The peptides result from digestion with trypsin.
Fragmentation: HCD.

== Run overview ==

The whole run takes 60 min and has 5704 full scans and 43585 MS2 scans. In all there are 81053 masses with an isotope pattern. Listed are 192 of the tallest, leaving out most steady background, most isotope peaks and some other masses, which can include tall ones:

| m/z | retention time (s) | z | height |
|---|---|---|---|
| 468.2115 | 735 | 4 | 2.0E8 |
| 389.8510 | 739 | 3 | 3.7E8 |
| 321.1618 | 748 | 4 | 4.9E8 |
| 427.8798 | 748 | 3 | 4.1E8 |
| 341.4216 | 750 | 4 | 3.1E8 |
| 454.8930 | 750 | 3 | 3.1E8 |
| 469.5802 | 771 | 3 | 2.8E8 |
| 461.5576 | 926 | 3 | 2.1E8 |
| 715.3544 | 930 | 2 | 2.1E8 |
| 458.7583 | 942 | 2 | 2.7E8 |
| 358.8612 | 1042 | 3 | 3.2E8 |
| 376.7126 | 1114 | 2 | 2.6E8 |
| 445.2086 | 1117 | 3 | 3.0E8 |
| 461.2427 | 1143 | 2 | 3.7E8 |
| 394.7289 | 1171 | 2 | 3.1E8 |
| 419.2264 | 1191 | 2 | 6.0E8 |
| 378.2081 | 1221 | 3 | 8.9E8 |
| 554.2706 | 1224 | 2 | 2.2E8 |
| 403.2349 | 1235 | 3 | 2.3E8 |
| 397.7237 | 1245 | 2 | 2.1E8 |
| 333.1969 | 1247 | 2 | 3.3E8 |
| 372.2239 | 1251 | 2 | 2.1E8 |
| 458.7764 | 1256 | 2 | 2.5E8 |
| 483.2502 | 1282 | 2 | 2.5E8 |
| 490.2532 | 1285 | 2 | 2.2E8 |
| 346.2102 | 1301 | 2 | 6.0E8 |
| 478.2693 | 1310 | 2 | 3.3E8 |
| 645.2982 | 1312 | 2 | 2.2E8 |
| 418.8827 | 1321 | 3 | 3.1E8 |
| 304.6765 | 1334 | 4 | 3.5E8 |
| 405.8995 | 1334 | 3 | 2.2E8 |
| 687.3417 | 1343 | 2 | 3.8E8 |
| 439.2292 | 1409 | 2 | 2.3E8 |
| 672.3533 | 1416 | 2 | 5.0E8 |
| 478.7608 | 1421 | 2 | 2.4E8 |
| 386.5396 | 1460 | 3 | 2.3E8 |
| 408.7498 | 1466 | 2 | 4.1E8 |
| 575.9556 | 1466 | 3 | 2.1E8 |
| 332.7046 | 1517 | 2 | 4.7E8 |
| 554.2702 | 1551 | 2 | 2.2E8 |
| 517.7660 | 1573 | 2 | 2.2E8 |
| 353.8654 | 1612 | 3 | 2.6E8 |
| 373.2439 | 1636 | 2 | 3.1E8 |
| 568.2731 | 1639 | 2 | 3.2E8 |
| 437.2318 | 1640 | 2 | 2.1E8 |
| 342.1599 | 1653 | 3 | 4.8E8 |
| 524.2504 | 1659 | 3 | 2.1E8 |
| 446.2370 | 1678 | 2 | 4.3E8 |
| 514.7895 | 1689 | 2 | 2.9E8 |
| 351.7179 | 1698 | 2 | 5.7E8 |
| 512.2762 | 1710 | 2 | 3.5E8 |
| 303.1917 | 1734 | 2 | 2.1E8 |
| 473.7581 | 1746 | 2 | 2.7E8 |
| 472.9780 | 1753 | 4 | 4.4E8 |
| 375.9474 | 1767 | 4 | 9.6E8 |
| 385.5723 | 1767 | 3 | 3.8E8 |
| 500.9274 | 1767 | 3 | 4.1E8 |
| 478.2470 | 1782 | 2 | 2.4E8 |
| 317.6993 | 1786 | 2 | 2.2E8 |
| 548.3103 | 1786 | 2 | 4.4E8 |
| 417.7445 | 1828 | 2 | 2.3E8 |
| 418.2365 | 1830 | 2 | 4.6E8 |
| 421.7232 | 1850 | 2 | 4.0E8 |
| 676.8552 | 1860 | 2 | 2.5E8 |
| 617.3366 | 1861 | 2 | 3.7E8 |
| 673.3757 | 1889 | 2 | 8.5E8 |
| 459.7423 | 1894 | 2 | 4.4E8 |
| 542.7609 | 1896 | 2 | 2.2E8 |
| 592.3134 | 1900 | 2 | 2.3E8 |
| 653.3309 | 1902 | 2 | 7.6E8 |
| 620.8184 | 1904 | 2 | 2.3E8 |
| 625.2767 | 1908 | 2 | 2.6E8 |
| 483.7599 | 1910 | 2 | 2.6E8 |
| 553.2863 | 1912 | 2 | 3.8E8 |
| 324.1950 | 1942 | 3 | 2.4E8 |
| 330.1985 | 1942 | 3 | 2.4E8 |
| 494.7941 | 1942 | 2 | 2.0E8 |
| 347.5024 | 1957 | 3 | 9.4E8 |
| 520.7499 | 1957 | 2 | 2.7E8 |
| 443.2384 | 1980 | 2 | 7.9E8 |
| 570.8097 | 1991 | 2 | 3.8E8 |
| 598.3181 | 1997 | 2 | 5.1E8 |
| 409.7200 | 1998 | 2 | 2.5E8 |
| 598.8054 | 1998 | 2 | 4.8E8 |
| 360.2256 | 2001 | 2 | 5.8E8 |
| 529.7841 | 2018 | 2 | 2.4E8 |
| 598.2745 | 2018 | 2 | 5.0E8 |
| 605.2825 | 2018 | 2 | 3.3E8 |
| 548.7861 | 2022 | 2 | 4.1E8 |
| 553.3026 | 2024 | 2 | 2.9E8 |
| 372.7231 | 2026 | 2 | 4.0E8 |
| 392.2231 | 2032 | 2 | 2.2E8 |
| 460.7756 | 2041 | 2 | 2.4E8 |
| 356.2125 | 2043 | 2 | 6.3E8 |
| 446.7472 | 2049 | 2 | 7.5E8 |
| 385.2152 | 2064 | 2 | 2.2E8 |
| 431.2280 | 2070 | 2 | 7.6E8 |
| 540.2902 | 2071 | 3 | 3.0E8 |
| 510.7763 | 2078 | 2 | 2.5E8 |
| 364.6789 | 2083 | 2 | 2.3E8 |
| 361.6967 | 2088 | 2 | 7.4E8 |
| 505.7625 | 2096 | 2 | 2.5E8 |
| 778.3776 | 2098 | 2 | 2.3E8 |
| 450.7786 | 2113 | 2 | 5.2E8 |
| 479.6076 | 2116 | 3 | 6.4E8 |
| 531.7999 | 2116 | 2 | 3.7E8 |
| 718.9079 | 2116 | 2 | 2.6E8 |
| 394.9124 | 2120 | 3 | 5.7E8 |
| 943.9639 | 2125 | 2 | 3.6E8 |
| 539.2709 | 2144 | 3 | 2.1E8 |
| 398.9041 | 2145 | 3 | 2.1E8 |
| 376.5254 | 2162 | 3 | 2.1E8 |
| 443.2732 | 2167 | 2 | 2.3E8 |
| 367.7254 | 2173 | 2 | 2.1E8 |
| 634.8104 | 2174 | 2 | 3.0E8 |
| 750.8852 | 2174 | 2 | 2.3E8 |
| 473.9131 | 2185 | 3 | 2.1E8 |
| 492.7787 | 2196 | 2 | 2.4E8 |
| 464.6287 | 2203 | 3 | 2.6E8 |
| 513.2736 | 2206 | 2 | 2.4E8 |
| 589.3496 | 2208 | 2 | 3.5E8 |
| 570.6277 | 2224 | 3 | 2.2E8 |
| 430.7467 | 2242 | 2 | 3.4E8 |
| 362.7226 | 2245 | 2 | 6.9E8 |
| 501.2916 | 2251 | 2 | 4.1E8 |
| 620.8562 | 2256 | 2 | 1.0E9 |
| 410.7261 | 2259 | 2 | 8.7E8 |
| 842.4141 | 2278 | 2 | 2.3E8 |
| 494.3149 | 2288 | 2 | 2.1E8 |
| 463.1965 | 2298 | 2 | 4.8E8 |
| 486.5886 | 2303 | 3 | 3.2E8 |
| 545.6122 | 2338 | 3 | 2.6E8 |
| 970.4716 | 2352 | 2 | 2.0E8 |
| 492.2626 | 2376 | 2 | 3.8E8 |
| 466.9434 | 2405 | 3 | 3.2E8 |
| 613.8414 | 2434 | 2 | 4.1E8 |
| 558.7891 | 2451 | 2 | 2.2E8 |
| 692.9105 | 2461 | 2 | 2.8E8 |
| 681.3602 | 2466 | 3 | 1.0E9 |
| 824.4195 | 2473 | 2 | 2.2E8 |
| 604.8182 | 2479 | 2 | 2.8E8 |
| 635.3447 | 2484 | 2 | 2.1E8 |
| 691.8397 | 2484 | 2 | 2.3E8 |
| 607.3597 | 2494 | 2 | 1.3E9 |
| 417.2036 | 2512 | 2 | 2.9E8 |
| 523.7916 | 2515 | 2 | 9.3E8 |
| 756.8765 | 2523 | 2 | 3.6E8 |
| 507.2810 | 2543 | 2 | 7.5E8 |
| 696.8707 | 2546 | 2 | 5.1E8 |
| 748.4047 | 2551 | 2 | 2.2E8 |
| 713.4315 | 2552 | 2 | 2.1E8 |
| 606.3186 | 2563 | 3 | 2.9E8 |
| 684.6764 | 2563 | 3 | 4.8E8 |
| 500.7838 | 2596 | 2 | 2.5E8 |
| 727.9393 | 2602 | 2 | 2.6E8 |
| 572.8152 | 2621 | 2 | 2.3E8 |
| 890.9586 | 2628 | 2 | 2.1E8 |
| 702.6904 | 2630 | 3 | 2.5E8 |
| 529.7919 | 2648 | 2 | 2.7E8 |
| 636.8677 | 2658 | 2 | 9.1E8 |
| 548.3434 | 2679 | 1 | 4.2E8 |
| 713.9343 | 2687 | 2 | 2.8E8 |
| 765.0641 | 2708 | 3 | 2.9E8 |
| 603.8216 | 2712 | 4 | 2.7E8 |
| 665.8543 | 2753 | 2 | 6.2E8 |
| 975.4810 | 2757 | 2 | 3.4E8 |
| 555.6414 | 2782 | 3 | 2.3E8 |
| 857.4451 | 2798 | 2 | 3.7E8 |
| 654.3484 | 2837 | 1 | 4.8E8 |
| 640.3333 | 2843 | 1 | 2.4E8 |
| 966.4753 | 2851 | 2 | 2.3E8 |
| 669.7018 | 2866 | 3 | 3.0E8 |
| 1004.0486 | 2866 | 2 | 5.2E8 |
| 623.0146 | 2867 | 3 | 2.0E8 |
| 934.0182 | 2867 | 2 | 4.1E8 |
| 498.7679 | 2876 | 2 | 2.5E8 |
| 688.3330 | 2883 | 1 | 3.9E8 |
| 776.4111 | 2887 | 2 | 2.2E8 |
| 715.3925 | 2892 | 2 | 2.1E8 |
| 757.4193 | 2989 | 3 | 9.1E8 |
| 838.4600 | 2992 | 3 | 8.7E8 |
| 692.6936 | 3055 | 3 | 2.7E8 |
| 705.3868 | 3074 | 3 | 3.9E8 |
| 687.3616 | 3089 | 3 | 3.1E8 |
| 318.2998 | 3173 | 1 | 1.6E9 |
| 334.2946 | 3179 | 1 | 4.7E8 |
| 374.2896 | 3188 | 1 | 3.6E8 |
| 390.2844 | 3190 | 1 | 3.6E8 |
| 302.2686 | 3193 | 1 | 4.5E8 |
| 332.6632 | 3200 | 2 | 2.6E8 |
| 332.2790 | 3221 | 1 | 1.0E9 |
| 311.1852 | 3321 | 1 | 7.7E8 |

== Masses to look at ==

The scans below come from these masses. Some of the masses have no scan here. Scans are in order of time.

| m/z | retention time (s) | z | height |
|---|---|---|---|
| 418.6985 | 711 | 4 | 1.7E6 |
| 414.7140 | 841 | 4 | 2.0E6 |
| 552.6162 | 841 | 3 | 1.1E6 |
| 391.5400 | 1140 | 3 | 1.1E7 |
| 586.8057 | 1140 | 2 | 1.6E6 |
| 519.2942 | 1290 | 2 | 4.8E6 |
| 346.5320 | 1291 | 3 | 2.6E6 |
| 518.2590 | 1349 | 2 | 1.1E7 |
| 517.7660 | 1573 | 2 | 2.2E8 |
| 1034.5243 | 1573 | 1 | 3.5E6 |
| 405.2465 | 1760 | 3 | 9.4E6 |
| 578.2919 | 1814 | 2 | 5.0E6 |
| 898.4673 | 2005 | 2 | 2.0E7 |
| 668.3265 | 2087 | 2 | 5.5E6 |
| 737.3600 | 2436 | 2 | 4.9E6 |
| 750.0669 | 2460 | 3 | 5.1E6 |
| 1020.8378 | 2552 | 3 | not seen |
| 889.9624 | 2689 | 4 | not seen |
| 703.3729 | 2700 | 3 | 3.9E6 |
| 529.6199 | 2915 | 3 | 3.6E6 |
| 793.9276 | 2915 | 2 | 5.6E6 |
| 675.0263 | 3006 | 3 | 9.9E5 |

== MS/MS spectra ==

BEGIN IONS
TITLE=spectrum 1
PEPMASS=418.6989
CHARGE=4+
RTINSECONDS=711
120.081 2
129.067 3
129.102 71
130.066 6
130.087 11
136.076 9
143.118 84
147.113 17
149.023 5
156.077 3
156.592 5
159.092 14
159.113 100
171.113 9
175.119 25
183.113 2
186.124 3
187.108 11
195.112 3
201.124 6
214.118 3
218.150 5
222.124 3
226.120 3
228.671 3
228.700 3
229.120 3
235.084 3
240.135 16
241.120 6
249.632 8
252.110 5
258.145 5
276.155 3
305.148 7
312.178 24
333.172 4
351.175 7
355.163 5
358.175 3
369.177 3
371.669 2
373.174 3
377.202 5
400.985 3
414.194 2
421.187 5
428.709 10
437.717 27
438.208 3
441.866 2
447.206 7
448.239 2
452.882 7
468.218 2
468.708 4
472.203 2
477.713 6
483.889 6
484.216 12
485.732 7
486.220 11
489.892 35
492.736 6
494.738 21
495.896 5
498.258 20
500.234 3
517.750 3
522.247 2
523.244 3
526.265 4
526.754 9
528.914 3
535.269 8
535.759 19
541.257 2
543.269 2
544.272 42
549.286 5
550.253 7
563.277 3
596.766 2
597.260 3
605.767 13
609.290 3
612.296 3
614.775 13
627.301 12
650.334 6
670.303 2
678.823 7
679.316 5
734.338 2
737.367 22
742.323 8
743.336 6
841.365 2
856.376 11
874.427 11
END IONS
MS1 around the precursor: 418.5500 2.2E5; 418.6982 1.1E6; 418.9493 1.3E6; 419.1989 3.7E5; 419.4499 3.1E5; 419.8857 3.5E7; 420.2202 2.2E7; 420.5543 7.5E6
Annotation:
175.119 y1 +R
312.178 y2 +H
156.592 y2++
498.258 y3 +W
249.632 y3++
627.301 y4 +E
742.323 y5 +D
371.669 y5++
856.376 y6 +N
492.736 y7++ +K
550.253 y8++ +D
614.775 y9++ +E
678.823 y10++ +K
452.882 y10+++
743.336 y11++ +E
495.896 y11+++
528.914 y12+++ +V
187.108 b2 +SV
523.244 b9++
241.120 y3-NH3++
609.290 y4-H2O
305.148 y4-H2O++
605.767 y9-H2O++
734.338 y11-H2O++
670.303 b6-H2O
159.113 a2
414.194 prec-H2O++++
355.163 int KED-H2O
358.175 int DKN
373.174 int KED
159.092 immonium W
ID: SVEKEDKNDEWHR
Confidence: 0.99

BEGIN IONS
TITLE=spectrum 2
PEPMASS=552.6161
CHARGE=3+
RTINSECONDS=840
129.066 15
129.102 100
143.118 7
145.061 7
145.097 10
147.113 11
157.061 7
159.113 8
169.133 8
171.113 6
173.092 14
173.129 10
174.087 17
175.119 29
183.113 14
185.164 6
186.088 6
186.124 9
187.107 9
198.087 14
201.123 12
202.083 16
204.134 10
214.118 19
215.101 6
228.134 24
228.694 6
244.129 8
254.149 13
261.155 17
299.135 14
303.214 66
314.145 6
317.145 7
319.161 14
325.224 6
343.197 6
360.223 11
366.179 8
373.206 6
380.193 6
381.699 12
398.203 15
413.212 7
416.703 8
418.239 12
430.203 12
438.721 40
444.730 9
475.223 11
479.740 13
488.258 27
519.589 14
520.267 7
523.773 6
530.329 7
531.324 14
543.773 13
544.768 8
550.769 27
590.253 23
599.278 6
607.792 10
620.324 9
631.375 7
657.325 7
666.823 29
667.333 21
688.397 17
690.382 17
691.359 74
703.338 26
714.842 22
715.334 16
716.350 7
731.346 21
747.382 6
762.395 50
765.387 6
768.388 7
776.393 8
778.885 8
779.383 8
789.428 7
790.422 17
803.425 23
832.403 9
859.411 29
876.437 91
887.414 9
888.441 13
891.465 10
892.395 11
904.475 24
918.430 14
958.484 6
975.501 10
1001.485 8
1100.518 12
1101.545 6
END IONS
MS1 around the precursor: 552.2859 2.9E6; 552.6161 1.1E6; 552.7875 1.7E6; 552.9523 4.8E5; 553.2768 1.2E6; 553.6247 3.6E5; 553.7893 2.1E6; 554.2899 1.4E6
Annotation:
175.119 y1 +R
475.223 y4 +AND
590.253 y5 +D
703.338 y6 +I
444.730 y8++ +GK
550.769 y10++ +PD
607.792 y11++ +N
657.325 y12++ +V
714.842 y13++ +D
778.885 y14++ +K
519.589 y14+++
343.197 b3 +VKD
768.388 b7
413.212 b8++ +G
599.278 y11-NH3++
779.383 y14++ M+1
ID: VKDVNPDGKIDANDR
Confidence: 0.90

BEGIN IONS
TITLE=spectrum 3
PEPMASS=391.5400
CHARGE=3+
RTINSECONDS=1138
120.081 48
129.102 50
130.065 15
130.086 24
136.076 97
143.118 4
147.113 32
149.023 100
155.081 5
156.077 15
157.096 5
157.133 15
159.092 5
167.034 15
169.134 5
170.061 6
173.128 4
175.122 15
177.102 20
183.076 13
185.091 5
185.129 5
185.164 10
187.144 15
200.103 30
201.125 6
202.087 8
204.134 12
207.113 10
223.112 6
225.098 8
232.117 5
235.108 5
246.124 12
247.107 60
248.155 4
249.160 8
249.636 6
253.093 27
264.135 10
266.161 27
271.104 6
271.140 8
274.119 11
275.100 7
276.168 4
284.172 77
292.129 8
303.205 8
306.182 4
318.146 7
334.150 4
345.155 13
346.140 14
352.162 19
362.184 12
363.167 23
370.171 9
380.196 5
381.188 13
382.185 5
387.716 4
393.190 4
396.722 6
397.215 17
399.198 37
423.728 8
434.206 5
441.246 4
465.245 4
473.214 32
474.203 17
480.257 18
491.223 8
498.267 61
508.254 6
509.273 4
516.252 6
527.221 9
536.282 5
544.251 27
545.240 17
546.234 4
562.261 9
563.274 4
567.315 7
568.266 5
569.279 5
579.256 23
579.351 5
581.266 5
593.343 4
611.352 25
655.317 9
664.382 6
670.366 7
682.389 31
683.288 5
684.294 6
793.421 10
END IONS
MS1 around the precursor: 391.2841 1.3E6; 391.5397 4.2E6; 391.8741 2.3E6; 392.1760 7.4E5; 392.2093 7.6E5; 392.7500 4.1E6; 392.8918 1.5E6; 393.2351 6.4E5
Annotation:
147.113 y1 +K
284.172 y2 +H
399.198 y3 +D
200.103 y3++
498.267 y4 +V
249.636 y4++
611.352 y5 +L
306.182 y5++
682.389 y6 +A
441.246 y8++ +AQ
292.129 b2 +QY
363.167 b3 +A
491.223 b4 +Q
562.261 b5 +A
129.102 y1-H2O
130.086 y1-NH3
266.161 y2-H2O
381.188 y3-H2O
480.257 y4-H2O
593.343 y5-H2O
664.382 y6-H2O
793.421 y7-NH3
396.722 y7-H2O++
397.215 y7-NH3++
274.119 b2-H2O
275.100 b2-NH3
345.155 b3-H2O
346.140 b3-NH3
473.214 b4-H2O
474.203 b4-NH3
544.251 b5-H2O
545.240 b5-NH3
264.135 a2
157.133 int AL-CO
185.129 int AL
207.113 int YA-CO
225.098 int DH-CO
235.108 int YA
253.093 int DH
271.140 int AQA
352.162 int VDH
434.206 int YAQA
465.245 int LVDH
136.076 immonium Y
ID: QYAQALVDHK
Confidence: 0.99

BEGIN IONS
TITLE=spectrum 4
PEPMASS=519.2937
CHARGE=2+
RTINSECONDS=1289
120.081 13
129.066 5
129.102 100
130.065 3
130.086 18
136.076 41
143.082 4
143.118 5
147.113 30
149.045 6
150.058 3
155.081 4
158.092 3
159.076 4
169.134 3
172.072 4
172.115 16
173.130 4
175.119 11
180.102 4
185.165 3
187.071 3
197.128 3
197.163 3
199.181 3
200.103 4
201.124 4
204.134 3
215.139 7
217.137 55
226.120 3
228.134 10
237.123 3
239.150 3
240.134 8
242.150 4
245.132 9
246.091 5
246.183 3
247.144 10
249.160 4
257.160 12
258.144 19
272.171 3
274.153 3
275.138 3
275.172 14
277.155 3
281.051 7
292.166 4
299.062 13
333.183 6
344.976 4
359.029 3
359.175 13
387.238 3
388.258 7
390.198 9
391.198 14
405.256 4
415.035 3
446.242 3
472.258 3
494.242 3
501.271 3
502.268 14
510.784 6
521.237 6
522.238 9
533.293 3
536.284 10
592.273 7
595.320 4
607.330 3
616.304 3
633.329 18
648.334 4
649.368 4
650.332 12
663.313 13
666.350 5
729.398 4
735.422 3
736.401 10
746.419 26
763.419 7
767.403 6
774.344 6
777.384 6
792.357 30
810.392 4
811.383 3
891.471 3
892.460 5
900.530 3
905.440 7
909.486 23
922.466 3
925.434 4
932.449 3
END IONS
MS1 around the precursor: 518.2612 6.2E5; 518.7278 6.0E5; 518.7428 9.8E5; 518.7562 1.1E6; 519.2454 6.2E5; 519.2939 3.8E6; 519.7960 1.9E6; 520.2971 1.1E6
Annotation:
147.113 y1 +K
275.172 y2 +Q
388.258 y3 +I
746.419 y6 +INM
909.486 y7 +Y
292.166 b2 +KY
650.332 b5 +INM
763.419 b6 +I
891.471 b7 +Q
446.242 b7++
129.102 y1-H2O
130.086 y1-NH3
257.160 y2-H2O
258.144 y2-NH3
729.398 y6-NH3
892.460 y7-NH3
274.153 b2-H2O
275.138 b2-NH3
387.238 b3-H2O
502.268 b4-NH3
735.422 a6
510.784 prec-NH3++
359.175 int INM
391.198 int YIN
472.258 int INMI
522.238 int YINM
136.076 immonium Y
ID: KYINMIQK
Confidence: 0.99

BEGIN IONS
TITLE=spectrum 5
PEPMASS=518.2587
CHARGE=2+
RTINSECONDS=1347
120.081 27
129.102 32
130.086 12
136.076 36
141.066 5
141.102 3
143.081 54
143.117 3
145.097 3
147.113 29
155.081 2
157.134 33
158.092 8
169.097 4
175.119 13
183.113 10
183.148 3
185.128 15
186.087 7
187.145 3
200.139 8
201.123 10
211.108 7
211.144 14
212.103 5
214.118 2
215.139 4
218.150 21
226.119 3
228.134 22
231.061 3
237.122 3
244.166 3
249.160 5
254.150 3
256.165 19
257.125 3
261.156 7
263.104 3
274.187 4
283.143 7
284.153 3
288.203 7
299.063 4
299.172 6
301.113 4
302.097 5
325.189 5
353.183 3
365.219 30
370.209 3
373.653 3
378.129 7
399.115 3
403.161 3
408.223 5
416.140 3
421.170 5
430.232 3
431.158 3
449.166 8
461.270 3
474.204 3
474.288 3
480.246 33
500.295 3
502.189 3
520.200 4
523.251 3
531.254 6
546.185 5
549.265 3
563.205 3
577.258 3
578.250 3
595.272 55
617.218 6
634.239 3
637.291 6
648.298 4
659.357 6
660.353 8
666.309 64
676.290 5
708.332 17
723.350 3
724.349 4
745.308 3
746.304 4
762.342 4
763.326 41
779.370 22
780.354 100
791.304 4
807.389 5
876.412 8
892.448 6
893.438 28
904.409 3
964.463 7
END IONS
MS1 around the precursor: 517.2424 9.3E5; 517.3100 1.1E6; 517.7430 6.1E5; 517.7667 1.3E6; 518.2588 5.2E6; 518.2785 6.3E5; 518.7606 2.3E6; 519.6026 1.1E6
Annotation:
147.113 y1 +K
218.150 y2 +A
365.219 y3 +F
480.246 y4 +D
595.272 y5 +N[+0.9840]
666.309 y6 +A
780.354 y7 +N
893.438 y8 +L
143.081 b2 +AA
256.165 b3 +L
370.209 b4 +N
129.102 y1-H2O
130.086 y1-NH3
200.139 y2-H2O
201.123 y2-NH3
577.258 y5-H2O
578.250 y5-NH3
648.298 y6-H2O
762.342 y7-H2O
763.326 y7-NH3
876.412 y8-NH3
353.183 b4-NH3
157.134 int AL-CO
158.092 int NA-CO
185.128 int AL
186.087 int NA
228.134 int LN
231.061 int N[+0.9840]D
263.104 int DF
299.172 int ALN
301.113 int NAN[+0.9840]
302.097 int AN[+0.9840]D
378.129 int N[+0.9840]DF
416.140 int NAN[+0.9840]D
449.166 int AN[+0.9840]DF
120.081 immonium F
ID: AALNAN[+0.9840]DFAK
Confidence: 0.99

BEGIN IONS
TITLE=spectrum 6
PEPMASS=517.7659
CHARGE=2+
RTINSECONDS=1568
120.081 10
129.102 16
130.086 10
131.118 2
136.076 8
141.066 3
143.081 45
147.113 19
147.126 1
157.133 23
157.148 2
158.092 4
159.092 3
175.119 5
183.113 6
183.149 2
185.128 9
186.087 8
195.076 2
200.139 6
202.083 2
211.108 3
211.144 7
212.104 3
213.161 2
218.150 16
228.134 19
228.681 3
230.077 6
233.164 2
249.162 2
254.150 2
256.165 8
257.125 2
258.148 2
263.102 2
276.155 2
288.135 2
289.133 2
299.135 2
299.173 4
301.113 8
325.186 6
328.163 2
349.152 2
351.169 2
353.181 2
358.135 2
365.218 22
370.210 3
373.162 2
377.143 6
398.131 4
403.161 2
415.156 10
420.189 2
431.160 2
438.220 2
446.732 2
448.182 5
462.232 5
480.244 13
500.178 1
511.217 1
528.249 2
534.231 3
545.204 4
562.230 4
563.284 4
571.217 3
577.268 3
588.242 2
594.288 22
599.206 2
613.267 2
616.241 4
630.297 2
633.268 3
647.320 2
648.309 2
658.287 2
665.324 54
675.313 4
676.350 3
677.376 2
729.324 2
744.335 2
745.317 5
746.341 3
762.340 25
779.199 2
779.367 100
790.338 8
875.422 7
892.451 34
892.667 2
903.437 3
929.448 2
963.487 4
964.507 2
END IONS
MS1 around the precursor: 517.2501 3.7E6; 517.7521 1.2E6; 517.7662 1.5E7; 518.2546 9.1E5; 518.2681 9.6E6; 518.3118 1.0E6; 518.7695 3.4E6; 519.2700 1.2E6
Compared with scan 5, this peptide measures about 0.99 Da lighter. Recurring here: scan 5's b2, b3, b4, y1, y2, y3 and y4. Shifted by that mass: scan 5's y5 to 594.288, y6 to 665.324, y7 to 779.367, y8 to 892.451.
Annotation:
147.113 y1 +K
218.150 y2 +A
365.218 y3 +F
480.244 y4 +D
594.288 y5 +N
665.324 y6 +A
779.367 y7 +N
892.451 y8 +L
446.732 y8++
963.487 y9 +A
143.081 b2 +AA
256.165 b3 +L
370.210 b4 +N
129.102 y1-H2O
130.086 y1-NH3
200.139 y2-H2O
462.232 y4-H2O
289.133 y5-NH3++
647.320 y6-H2O
762.340 y7-NH3
875.422 y8-NH3
438.220 y8-NH3++
353.181 b4-NH3
157.133 int AL-CO
158.092 int NA-CO
185.128 int AL
186.087 int NA
202.083 int ND-CO
228.134 int LN
230.077 int ND
263.102 int DF
299.173 int ALN
301.113 int AND
377.143 int NDF
415.156 int NAND
448.182 int ANDF
120.081 immonium F
ID: AALNANDFAK
Confidence: 0.99

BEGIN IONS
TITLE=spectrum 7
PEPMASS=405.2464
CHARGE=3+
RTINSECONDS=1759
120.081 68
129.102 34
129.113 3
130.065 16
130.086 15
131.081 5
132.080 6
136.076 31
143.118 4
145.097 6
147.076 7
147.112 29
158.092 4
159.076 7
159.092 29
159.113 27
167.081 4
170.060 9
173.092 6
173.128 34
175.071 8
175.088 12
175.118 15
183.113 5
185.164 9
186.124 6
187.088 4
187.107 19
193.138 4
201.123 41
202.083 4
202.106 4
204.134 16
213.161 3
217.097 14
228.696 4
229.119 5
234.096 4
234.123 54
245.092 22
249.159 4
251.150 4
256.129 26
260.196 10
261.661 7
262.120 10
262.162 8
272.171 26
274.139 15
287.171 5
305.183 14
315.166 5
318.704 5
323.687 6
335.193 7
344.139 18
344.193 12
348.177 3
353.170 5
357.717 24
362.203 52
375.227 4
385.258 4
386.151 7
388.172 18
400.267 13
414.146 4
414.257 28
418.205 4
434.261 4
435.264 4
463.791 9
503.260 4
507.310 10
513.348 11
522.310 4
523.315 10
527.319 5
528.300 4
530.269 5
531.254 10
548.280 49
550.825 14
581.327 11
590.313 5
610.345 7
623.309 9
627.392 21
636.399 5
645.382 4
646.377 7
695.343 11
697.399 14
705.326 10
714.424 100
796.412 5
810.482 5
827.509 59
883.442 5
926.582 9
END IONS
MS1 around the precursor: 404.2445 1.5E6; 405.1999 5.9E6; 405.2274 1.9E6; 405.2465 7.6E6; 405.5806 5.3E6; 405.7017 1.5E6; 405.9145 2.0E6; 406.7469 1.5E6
Annotation:
175.118 y1 +R
272.171 y2 +P
400.267 y3 +K
513.348 y4 +L
627.392 y5 +N
714.424 y6 +S
357.717 y6++
827.509 y7 +I
414.257 y7++
926.582 y8 +V
463.791 y8++
507.310 y9++ +S
550.825 y10++ +S
201.123 b2 +IS
158.092 y1-NH3
697.399 y6-NH3
810.482 y7-NH3
183.113 b2-H2O
173.128 a2
256.129 int SSV-H2O
274.139 int SSV
315.166 int ISN
129.113 immonium R
ID: ISSVISNLKPR
Confidence: 0.99

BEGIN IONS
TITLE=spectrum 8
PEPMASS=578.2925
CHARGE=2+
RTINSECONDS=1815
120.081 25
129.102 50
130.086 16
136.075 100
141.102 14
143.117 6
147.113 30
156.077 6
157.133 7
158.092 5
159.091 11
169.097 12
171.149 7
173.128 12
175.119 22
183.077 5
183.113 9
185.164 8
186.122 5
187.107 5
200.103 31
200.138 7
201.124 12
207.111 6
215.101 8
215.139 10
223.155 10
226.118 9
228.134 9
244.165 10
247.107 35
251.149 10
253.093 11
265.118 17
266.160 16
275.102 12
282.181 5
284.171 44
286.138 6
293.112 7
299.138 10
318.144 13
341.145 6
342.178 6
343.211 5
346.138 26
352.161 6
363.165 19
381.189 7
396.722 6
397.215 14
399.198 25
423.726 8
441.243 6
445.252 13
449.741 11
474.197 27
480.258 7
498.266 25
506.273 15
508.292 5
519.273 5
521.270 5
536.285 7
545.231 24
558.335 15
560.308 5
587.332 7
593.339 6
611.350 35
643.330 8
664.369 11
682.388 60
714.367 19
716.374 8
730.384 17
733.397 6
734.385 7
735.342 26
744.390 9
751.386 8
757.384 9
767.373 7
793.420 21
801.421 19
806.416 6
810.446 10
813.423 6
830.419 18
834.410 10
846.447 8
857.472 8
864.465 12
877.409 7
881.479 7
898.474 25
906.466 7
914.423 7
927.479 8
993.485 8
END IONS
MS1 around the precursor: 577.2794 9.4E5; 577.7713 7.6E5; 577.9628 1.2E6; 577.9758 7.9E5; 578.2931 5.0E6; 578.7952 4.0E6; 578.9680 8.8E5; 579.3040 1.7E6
Against scan 3, this peptide measures about 17.03 Da lighter. The peaks in common include scan 3's y1, y2, y3, y4, y5, y6 and y8++. Moved by the same mass: that scan's b2 to 275.102, b3 to 346.138, b4 to 474.197, b5 to 545.231.
Annotation:
147.113 y1 +K
284.171 y2 +H
399.198 y3 +D
498.266 y4 +V
611.350 y5 +L
682.388 y6 +A
810.446 y7 +Q
881.479 y8 +A
441.243 y8++
275.102 b2 +[-17.0265]-QY
346.138 b3 +A
474.197 b4 +Q
545.231 b5 +A
757.384 b7 +LV
129.102 y1-H2O
130.086 y1-NH3
266.160 y2-H2O
381.189 y3-H2O
480.258 y4-H2O
593.339 y5-H2O
664.369 y6-H2O
793.420 y7-NH3
396.722 y7-H2O++
397.215 y7-NH3++
247.107 a2
318.144 a3
187.107 int VD-CO
200.103 int AQ
215.101 int VD
253.093 int DH
352.161 int VDH
363.165 int YAQ
136.075 immonium Y
ID: [-17.0265]-QYAQALVDHK
Confidence: 0.99

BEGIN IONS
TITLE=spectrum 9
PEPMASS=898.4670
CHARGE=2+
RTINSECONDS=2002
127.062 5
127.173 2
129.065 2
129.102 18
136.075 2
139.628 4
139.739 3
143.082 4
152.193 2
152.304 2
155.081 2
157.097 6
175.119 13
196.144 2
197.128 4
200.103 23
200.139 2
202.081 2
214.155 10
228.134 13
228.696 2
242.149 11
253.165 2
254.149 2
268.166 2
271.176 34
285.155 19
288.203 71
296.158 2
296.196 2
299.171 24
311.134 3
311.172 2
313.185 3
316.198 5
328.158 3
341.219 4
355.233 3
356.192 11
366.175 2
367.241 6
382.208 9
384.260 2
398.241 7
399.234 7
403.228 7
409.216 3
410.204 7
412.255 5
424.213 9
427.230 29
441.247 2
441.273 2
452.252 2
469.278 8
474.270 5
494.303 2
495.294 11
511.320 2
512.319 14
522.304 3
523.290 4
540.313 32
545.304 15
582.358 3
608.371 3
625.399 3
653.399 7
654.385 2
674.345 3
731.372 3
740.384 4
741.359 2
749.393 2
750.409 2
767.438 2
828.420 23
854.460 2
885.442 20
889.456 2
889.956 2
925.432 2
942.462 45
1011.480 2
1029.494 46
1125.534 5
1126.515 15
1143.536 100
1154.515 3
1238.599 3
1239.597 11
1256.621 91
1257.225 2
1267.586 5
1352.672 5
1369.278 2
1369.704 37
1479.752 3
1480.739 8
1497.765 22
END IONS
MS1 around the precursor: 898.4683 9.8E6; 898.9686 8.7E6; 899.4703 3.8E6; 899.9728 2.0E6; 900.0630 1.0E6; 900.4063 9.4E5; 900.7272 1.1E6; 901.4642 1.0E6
Annotation:
175.119 y1 +R
288.203 y2 +I
403.228 y3 +D
474.270 y4 +A
545.304 y5 +A
674.345 y6 +E
731.372 y7 +G
828.420 y8 +P
885.442 y9 +G
942.462 y10 +G
1029.494 y11 +S
1143.536 y12 +N
1256.621 y13 +I
1369.704 y14 +I
1497.765 y15 +Q
143.082 b2 +AA
200.103 b3 +G
299.171 b4 +V
427.230 b5 +Q
540.313 b6 +I
653.399 b7 +I
767.438 b8 +N
271.176 y2-NH3
925.432 y10-NH3
1011.480 y11-H2O
1125.534 y12-H2O
1126.515 y12-NH3
1239.597 y13-NH3
1352.672 y14-NH3
1479.752 y15-H2O
1480.739 y15-NH3
740.384 y15-H2O++
409.216 b5-H2O
410.204 b5-NH3
522.304 b6-H2O
523.290 b6-NH3
750.409 b8-NH3
399.234 a5
512.319 a6
625.399 a7
889.456 prec-H2O++
889.956 prec-NH3++
129.065 int AG
129.102 int GV-CO
155.081 int GP
157.097 int GV
200.139 int VQ-CO
202.081 int NS
214.155 int QI-CO
228.134 int VQ
242.149 int QI
285.155 int GVQ
341.219 int VQI
355.233 int QII
356.192 int AGVQ
398.241 int GVQI
469.278 int QIIN
ID: AAGVQIINSGGPGEAADIR
Confidence: 0.99

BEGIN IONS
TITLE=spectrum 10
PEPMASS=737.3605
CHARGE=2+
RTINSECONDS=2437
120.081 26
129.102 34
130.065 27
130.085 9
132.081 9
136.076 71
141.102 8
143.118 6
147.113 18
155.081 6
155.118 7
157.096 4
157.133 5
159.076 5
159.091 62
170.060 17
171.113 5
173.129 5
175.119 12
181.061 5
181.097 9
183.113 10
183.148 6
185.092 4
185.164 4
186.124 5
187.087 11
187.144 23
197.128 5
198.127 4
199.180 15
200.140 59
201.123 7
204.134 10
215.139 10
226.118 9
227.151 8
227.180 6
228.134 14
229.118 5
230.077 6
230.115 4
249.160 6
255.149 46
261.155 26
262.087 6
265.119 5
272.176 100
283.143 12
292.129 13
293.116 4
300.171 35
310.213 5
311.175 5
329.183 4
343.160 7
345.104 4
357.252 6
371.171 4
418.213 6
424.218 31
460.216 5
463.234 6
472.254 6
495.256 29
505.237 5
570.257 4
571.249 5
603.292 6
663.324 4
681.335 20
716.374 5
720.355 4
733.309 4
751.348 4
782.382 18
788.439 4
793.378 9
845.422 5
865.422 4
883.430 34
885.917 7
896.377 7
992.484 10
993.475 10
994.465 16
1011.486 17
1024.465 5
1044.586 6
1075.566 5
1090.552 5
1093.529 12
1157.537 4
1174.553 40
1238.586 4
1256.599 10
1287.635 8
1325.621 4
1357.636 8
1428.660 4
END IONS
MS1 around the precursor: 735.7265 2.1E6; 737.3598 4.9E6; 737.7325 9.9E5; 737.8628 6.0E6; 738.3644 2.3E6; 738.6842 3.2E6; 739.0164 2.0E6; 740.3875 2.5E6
Annotation:
147.113 y1 +K
204.134 y2 +G
261.155 y3 +G
424.218 y4 +Y
495.256 y5 +A
681.335 y6 +W
782.382 y7 +T
883.430 y8 +T
1011.486 y9 +Q
1174.553 y10 +Y
1287.635 y11 +L
300.171 b2 +WL
463.234 b3 +Y
129.102 y1-H2O
130.085 y1-NH3
186.124 y2-H2O
865.422 y8-H2O
993.475 y9-H2O
994.465 y9-NH3
272.176 a2
230.115 int QT
292.129 int YQ
460.216 int TTWA
136.076 immonium Y
159.091 immonium W
ID: WLYQTTWAYGGK
Confidence: 0.99

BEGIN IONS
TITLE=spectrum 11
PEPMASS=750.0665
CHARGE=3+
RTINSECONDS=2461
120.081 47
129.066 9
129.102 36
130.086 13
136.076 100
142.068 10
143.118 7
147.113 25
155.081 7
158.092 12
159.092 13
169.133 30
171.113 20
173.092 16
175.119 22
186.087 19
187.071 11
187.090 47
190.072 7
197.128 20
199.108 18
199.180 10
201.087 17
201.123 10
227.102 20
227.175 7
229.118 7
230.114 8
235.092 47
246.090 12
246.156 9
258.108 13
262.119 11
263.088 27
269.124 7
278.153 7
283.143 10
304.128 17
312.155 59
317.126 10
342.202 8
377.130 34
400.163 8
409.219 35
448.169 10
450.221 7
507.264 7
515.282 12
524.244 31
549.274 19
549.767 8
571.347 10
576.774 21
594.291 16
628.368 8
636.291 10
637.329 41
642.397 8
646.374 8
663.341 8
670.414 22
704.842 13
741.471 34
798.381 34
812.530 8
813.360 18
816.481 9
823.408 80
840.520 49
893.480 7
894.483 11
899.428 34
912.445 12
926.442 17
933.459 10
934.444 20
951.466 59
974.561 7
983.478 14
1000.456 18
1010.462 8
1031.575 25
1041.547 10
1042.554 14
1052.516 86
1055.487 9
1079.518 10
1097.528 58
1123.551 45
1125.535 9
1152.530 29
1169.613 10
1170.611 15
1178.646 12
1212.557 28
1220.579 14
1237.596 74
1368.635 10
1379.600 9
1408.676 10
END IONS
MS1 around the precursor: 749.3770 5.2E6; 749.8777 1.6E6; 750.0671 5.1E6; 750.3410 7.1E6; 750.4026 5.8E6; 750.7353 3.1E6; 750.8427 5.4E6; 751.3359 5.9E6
Annotation:
147.113 y1 +K
278.153 y2 +M
507.264 y4 +TQ
594.291 y5 +S
798.381 y7 +GF
899.428 y8 +T
450.221 y8++
1097.528 y10 +PT
549.274 y10++
1212.557 y11 +D
1408.676 y13 +PV
704.842 y13++
173.092 b3++ +TKD
571.347 b5 +LL
670.414 b6 +V
840.520 b8 +AV
129.102 y1-H2O
130.086 y1-NH3
1079.518 y10-H2O
812.530 a8
312.155 int PVD
342.202 int DLL
120.081 immonium F
ID: TKDLLVAVPVDPTTGFSTQMK
Confidence: 0.99
Another precursor seems to contribute: MMNATQWIDYAR (2+, m/z 750.34): y1 175.119, y2 246.156, b2 263.088, b3 377.130, y3 409.219, b4 448.169, y4 524.244, y5 637.329, y6 823.408, y7 951.466, y8 1052.516, y9 1123.551, y10 1237.596, y11 1368.635

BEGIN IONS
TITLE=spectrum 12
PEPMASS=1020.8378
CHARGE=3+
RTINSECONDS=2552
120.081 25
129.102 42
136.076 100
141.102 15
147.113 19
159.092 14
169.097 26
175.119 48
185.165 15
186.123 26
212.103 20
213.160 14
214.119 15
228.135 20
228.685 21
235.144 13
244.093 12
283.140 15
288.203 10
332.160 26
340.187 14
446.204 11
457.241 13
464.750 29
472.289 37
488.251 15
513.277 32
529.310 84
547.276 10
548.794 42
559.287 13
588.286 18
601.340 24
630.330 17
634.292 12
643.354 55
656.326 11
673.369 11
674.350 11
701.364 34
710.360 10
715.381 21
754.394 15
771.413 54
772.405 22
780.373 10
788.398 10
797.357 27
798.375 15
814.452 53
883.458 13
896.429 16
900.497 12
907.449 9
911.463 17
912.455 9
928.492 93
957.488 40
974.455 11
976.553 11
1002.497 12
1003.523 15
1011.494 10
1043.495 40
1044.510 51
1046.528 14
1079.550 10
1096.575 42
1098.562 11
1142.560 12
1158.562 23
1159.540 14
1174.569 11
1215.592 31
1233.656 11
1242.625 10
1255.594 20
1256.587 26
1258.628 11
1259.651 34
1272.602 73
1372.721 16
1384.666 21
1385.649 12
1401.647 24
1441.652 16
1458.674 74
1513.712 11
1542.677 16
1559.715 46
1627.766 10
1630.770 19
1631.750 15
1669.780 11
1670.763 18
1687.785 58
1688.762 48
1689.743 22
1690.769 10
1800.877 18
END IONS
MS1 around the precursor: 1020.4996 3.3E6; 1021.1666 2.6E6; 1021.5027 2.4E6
Annotation:
175.119 y1 +R
288.203 y2 +L
472.289 y4 +PS
529.310 y5 +G
643.354 y6 +N
771.413 y7 +Q
957.488 y8 +W
1044.510 y9 +S
1158.562 y10 +N
1215.592 y11 +G
1272.602 y12 +G
1401.647 y13 +E
1458.674 y14 +G
1559.715 y15 +T
780.373 y15++
1630.770 y16 +A
1687.785 y17 +G
1800.877 y18 +L
214.119 b2 +NV
457.241 b4 +KD
588.286 b5 +M
701.364 b6 +L
814.452 b7 +I
928.492 b8 +N
464.750 b8++
513.277 b9++ +P
1096.575 b10 +A
548.794 b10++
1259.651 b11 +Y
630.330 b11++
1372.721 b12 +L
715.381 b13++ +G
228.135 y4-NH3++
754.394 y7-NH3
1255.594 y12-NH3
1441.652 y14-NH3
1542.677 y15-NH3
1669.780 y17-H2O
1670.763 y17-NH3
911.463 b8-NH3
1079.550 b10-NH3
1242.625 b11-NH3
1043.495 b21-NH3++
186.123 a2
673.369 a6
900.497 a8
141.102 int PA-CO
169.097 int PA
212.103 int NP
244.093 int GEG
283.140 int NPA
332.160 int PAY
446.204 int NPAY
488.251 int KDML
136.076 immonium Y
159.092 immonium W
1256.587 y12-NH3 M+1
ID: NVKDMLINPAYLGATGEGGNSWQNGPSLR picked at isotope +1
Confidence: 0.99

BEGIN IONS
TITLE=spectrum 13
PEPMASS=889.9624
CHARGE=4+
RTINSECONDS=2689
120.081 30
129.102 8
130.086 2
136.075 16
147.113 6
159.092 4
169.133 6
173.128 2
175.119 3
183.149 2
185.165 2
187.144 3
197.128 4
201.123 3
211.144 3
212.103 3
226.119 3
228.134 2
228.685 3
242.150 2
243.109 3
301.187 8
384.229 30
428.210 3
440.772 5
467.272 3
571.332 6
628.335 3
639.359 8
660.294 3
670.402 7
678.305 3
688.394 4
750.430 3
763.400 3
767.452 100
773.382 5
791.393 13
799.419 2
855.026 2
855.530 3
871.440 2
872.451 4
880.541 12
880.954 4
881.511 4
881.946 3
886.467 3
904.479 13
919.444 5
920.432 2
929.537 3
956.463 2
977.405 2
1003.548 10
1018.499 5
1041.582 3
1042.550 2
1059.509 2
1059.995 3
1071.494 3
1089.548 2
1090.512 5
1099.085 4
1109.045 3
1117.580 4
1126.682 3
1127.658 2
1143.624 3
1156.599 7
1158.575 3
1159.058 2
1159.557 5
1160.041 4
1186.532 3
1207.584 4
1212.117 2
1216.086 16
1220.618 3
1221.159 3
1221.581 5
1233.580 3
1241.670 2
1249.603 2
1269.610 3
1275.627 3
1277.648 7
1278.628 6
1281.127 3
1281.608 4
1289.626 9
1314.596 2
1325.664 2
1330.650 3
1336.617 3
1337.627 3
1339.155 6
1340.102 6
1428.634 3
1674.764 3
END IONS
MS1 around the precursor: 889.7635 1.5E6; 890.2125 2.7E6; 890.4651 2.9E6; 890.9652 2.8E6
Annotation:
147.113 y1 +K
301.187 y3 +PG
571.332 y5 +NR
670.402 y6 +V
767.452 y7 +P
384.229 y7++
880.541 y8 +I
440.772 y8++
1126.682 y10 +FV
855.026 y15++
1041.582 y18++ +EED
1099.085 y19++ +D
1156.599 y20++ +D
1220.618 y21++ +Q
1277.648 y22++ +N
211.144 b2 +IP
628.335 b7
791.393 b8 +Y
904.479 b9 +L
1003.548 b10 +V
1117.580 b11 +N
1059.509 b19++
1109.045 b20++ +V
1158.575 b21++ +V
1216.086 b22++ +D
1289.626 b23++ +F
1339.155 b24++ +V
129.102 y1-H2O
130.086 y1-NH3
750.430 y7-NH3
1212.117 y21-NH3++
773.382 b8-H2O
886.467 b9-H2O
1207.584 b22-NH3++
1330.650 b24-NH3++
183.149 a2
763.400 a8
169.133 int PV-CO
197.128 int PV
226.119 int PAG
243.109 int NQ
467.272 int PVNR
120.081 immonium F
136.075 immonium Y
855.530 y15++ M+1
ID: IPAGTTSYLVNQDDEEDLRVVDFVIPVNRPGK
Confidence: 0.98

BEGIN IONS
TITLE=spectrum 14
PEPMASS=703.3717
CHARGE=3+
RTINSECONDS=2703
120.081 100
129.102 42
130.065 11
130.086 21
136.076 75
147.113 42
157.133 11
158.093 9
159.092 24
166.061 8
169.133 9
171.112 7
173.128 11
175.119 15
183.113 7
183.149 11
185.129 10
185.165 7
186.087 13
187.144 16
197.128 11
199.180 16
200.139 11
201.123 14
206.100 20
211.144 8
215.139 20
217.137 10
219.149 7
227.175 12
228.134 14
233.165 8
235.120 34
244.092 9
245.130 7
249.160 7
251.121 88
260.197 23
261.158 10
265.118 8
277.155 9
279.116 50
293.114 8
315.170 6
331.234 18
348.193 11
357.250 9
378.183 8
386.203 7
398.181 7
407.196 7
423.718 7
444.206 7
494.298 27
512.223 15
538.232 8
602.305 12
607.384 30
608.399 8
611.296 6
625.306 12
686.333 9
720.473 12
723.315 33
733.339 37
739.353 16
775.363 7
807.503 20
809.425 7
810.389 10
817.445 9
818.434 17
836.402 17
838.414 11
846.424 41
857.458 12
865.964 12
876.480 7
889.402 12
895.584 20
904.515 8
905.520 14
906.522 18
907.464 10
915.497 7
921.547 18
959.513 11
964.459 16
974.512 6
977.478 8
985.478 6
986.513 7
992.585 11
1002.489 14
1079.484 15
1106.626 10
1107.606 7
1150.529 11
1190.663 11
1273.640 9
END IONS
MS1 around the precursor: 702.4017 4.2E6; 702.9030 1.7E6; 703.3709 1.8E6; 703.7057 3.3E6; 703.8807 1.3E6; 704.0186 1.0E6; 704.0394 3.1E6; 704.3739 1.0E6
Annotation:
147.113 y1 +K
260.197 y2 +L
331.234 y3 +A
494.298 y4 +Y
607.384 y5 +I
720.473 y6 +I
807.503 y7 +S
921.547 y8 +N
992.585 y9 +A
1106.626 y10 +N
817.445 y14++
865.964 y15++ +P
915.497 y16++ +V
279.116 b2 +MF
378.183 b3 +V
775.363 b6 +PHY
889.402 b7 +N
1002.489 b8 +L
129.102 y1-H2O
130.086 y1-NH3
904.515 y8-NH3
857.458 y15-NH3++
985.478 b8-NH3
251.121 a2
157.133 int AL-CO
158.093 int NA-CO
169.133 int VP-CO
173.128 int SI-CO
183.113 int SI-H2O
185.129 int AL
186.087 int NA
197.128 int VP
199.180 int II-CO
200.139 int NL-CO
201.123 int SI
227.175 int II
228.134 int NL
235.120 int PH
249.160 int IY-CO
277.155 int IY
348.193 int IYA
386.203 int ANSI
398.181 int PHY
512.223 int PHYN
625.306 int PHYNL
739.353 int PHYNLN
120.081 immonium F
136.076 immonium Y
ID: MFVPHYNLNANSIIYALK
Confidence: 0.99

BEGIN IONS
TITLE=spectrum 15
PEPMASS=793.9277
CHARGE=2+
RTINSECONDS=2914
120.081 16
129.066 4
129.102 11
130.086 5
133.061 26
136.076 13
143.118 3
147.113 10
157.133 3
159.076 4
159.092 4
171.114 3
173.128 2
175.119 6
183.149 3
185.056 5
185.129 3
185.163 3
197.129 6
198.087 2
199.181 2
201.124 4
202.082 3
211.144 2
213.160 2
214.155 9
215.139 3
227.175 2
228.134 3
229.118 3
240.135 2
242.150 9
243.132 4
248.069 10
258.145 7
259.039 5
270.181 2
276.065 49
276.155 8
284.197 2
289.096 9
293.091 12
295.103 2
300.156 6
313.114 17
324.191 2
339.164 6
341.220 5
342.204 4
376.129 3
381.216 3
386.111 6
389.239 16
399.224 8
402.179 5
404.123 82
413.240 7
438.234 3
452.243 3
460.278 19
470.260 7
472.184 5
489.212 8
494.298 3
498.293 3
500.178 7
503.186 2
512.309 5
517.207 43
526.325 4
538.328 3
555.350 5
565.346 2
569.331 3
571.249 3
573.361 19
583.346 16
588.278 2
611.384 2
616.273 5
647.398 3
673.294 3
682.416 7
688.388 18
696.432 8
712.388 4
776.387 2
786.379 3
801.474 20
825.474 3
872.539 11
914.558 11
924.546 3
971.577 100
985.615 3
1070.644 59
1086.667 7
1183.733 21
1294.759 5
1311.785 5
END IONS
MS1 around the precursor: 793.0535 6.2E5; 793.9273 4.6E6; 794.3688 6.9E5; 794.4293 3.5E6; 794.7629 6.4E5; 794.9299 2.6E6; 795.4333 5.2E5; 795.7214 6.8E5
Annotation:
147.113 y1 +K
276.155 y2 +E
389.239 y3 +L
460.278 y4 +A
573.361 y5 +L
688.388 y6 +D
801.474 y7 +L
914.558 y8 +L
971.577 y9 +G
1070.644 y10 +V
1183.733 y11 +L
1311.785 y12 +Q
276.065 b2 +DC[+57.0215]
404.123 b3 +Q
517.207 b4 +L
616.273 b5 +V
673.294 b6 +G
786.379 b7 +L
129.102 y1-H2O
130.086 y1-NH3
258.145 y2-H2O
555.350 y5-H2O
1294.759 y12-NH3
647.398 y12-H2O++
386.111 b3-H2O
500.178 b4-NH3
248.069 a2
376.129 a3
489.212 a4
588.278 a5
143.118 int GL-CO
157.133 int LA-CO
171.114 int GL
185.129 int LA
185.163 int LV-CO
199.181 int LL-CO
201.124 int LD-CO
213.160 int LV
214.155 int QL-CO
215.139 int LE-CO
227.175 int LL
229.118 int LD
242.150 int QL
243.132 int LE
270.181 int LVG
284.197 int GLL
289.096 int C[+57.0215]Q
300.156 int DLA
341.220 int QLV
342.204 int LLD
399.224 int GLLD
402.179 int C[+57.0215]QL
413.240 int LDLA
ID: DC[+57.0215]QLVGLLDLALEK
Confidence: 0.99

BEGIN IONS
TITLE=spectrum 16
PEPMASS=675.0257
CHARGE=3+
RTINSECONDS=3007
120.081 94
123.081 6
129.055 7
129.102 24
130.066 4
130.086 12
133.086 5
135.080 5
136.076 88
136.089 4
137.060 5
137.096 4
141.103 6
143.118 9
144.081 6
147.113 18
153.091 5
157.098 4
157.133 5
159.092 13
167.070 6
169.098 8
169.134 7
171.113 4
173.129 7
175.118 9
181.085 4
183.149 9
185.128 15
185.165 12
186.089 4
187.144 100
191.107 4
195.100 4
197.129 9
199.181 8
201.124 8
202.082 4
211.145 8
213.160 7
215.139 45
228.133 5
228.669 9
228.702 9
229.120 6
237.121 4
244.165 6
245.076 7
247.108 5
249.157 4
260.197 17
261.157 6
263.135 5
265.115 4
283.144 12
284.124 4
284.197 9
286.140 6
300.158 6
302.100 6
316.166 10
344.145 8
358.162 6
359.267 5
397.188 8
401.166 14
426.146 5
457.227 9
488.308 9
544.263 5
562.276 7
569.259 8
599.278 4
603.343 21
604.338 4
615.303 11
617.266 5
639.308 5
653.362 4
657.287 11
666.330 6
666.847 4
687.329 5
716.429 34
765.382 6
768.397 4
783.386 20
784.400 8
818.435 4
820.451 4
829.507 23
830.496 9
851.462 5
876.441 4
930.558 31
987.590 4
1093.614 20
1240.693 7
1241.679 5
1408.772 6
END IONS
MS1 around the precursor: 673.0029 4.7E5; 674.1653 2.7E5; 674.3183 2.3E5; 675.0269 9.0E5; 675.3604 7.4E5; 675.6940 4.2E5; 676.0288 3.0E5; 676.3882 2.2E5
Annotation:
147.113 y1 +K
260.197 y2 +L
359.267 y3 +V
488.308 y4 +E
603.343 y5 +D
716.429 y6 +L
829.507 y7 +L
930.558 y8 +T
1093.614 y9 +Y
1240.693 y10 +F
1408.772 y12 +PA
215.139 b2 +TI
615.303 b6
783.386 b8 +PA
129.102 y1-H2O
130.086 y1-NH3
197.129 b2-H2O
765.382 b8-H2O
187.144 a2
141.103 int PA-CO
157.098 int VG
169.098 int PA
185.165 int IV-CO
201.124 int LD-CO
213.160 int IV
229.120 int LD
245.076 int ED
284.124 int DPA
286.140 int VGE
302.100 int GED
316.166 int PAF
344.145 int DEV
358.162 int LDE
401.166 int VGED
120.081 immonium F
136.076 immonium Y
ID: TIVGEDPAFYTLLDEVLK
Confidence: 0.99

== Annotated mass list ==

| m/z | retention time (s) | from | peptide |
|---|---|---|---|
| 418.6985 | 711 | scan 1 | SVEKEDKNDEWHR |
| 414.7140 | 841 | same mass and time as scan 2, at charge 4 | VKDVNPDGKIDANDR |
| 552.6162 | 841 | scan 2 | VKDVNPDGKIDANDR |
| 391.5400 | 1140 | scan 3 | QYAQALVDHK |
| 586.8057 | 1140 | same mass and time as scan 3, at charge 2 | QYAQALVDHK |
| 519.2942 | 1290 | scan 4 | KYINMIQK |
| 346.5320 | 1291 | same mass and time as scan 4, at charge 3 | KYINMIQK |
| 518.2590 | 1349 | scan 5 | AALNAN[+0.9840]DFAK |
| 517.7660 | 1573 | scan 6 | AALNANDFAK |
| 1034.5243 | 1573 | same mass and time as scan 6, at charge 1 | AALNANDFAK |
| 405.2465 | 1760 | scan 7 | ISSVISNLKPR |
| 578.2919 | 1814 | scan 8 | [-17.0265]-QYAQALVDHK |
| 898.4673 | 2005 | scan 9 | AAGVQIINSGGPGEAADIR |
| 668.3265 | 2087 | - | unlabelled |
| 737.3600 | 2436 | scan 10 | WLYQTTWAYGGK |
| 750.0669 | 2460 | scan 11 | TKDLLVAVPVDPTTGFSTQMK |
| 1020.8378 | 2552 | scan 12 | NVKDMLINPAYLGATGEGGNSWQNGPSLR picked at isotope +1 |
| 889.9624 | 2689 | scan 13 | IPAGTTSYLVNQDDEEDLRVVDFVIPVNRPGK |
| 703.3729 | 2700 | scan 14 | MFVPHYNLNANSIIYALK |
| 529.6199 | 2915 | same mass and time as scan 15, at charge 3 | DC[+57.0215]QLVGLLDLALEK |
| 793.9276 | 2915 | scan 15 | DC[+57.0215]QLVGLLDLALEK |
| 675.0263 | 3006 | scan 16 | TIVGEDPAFYTLLDEVLK |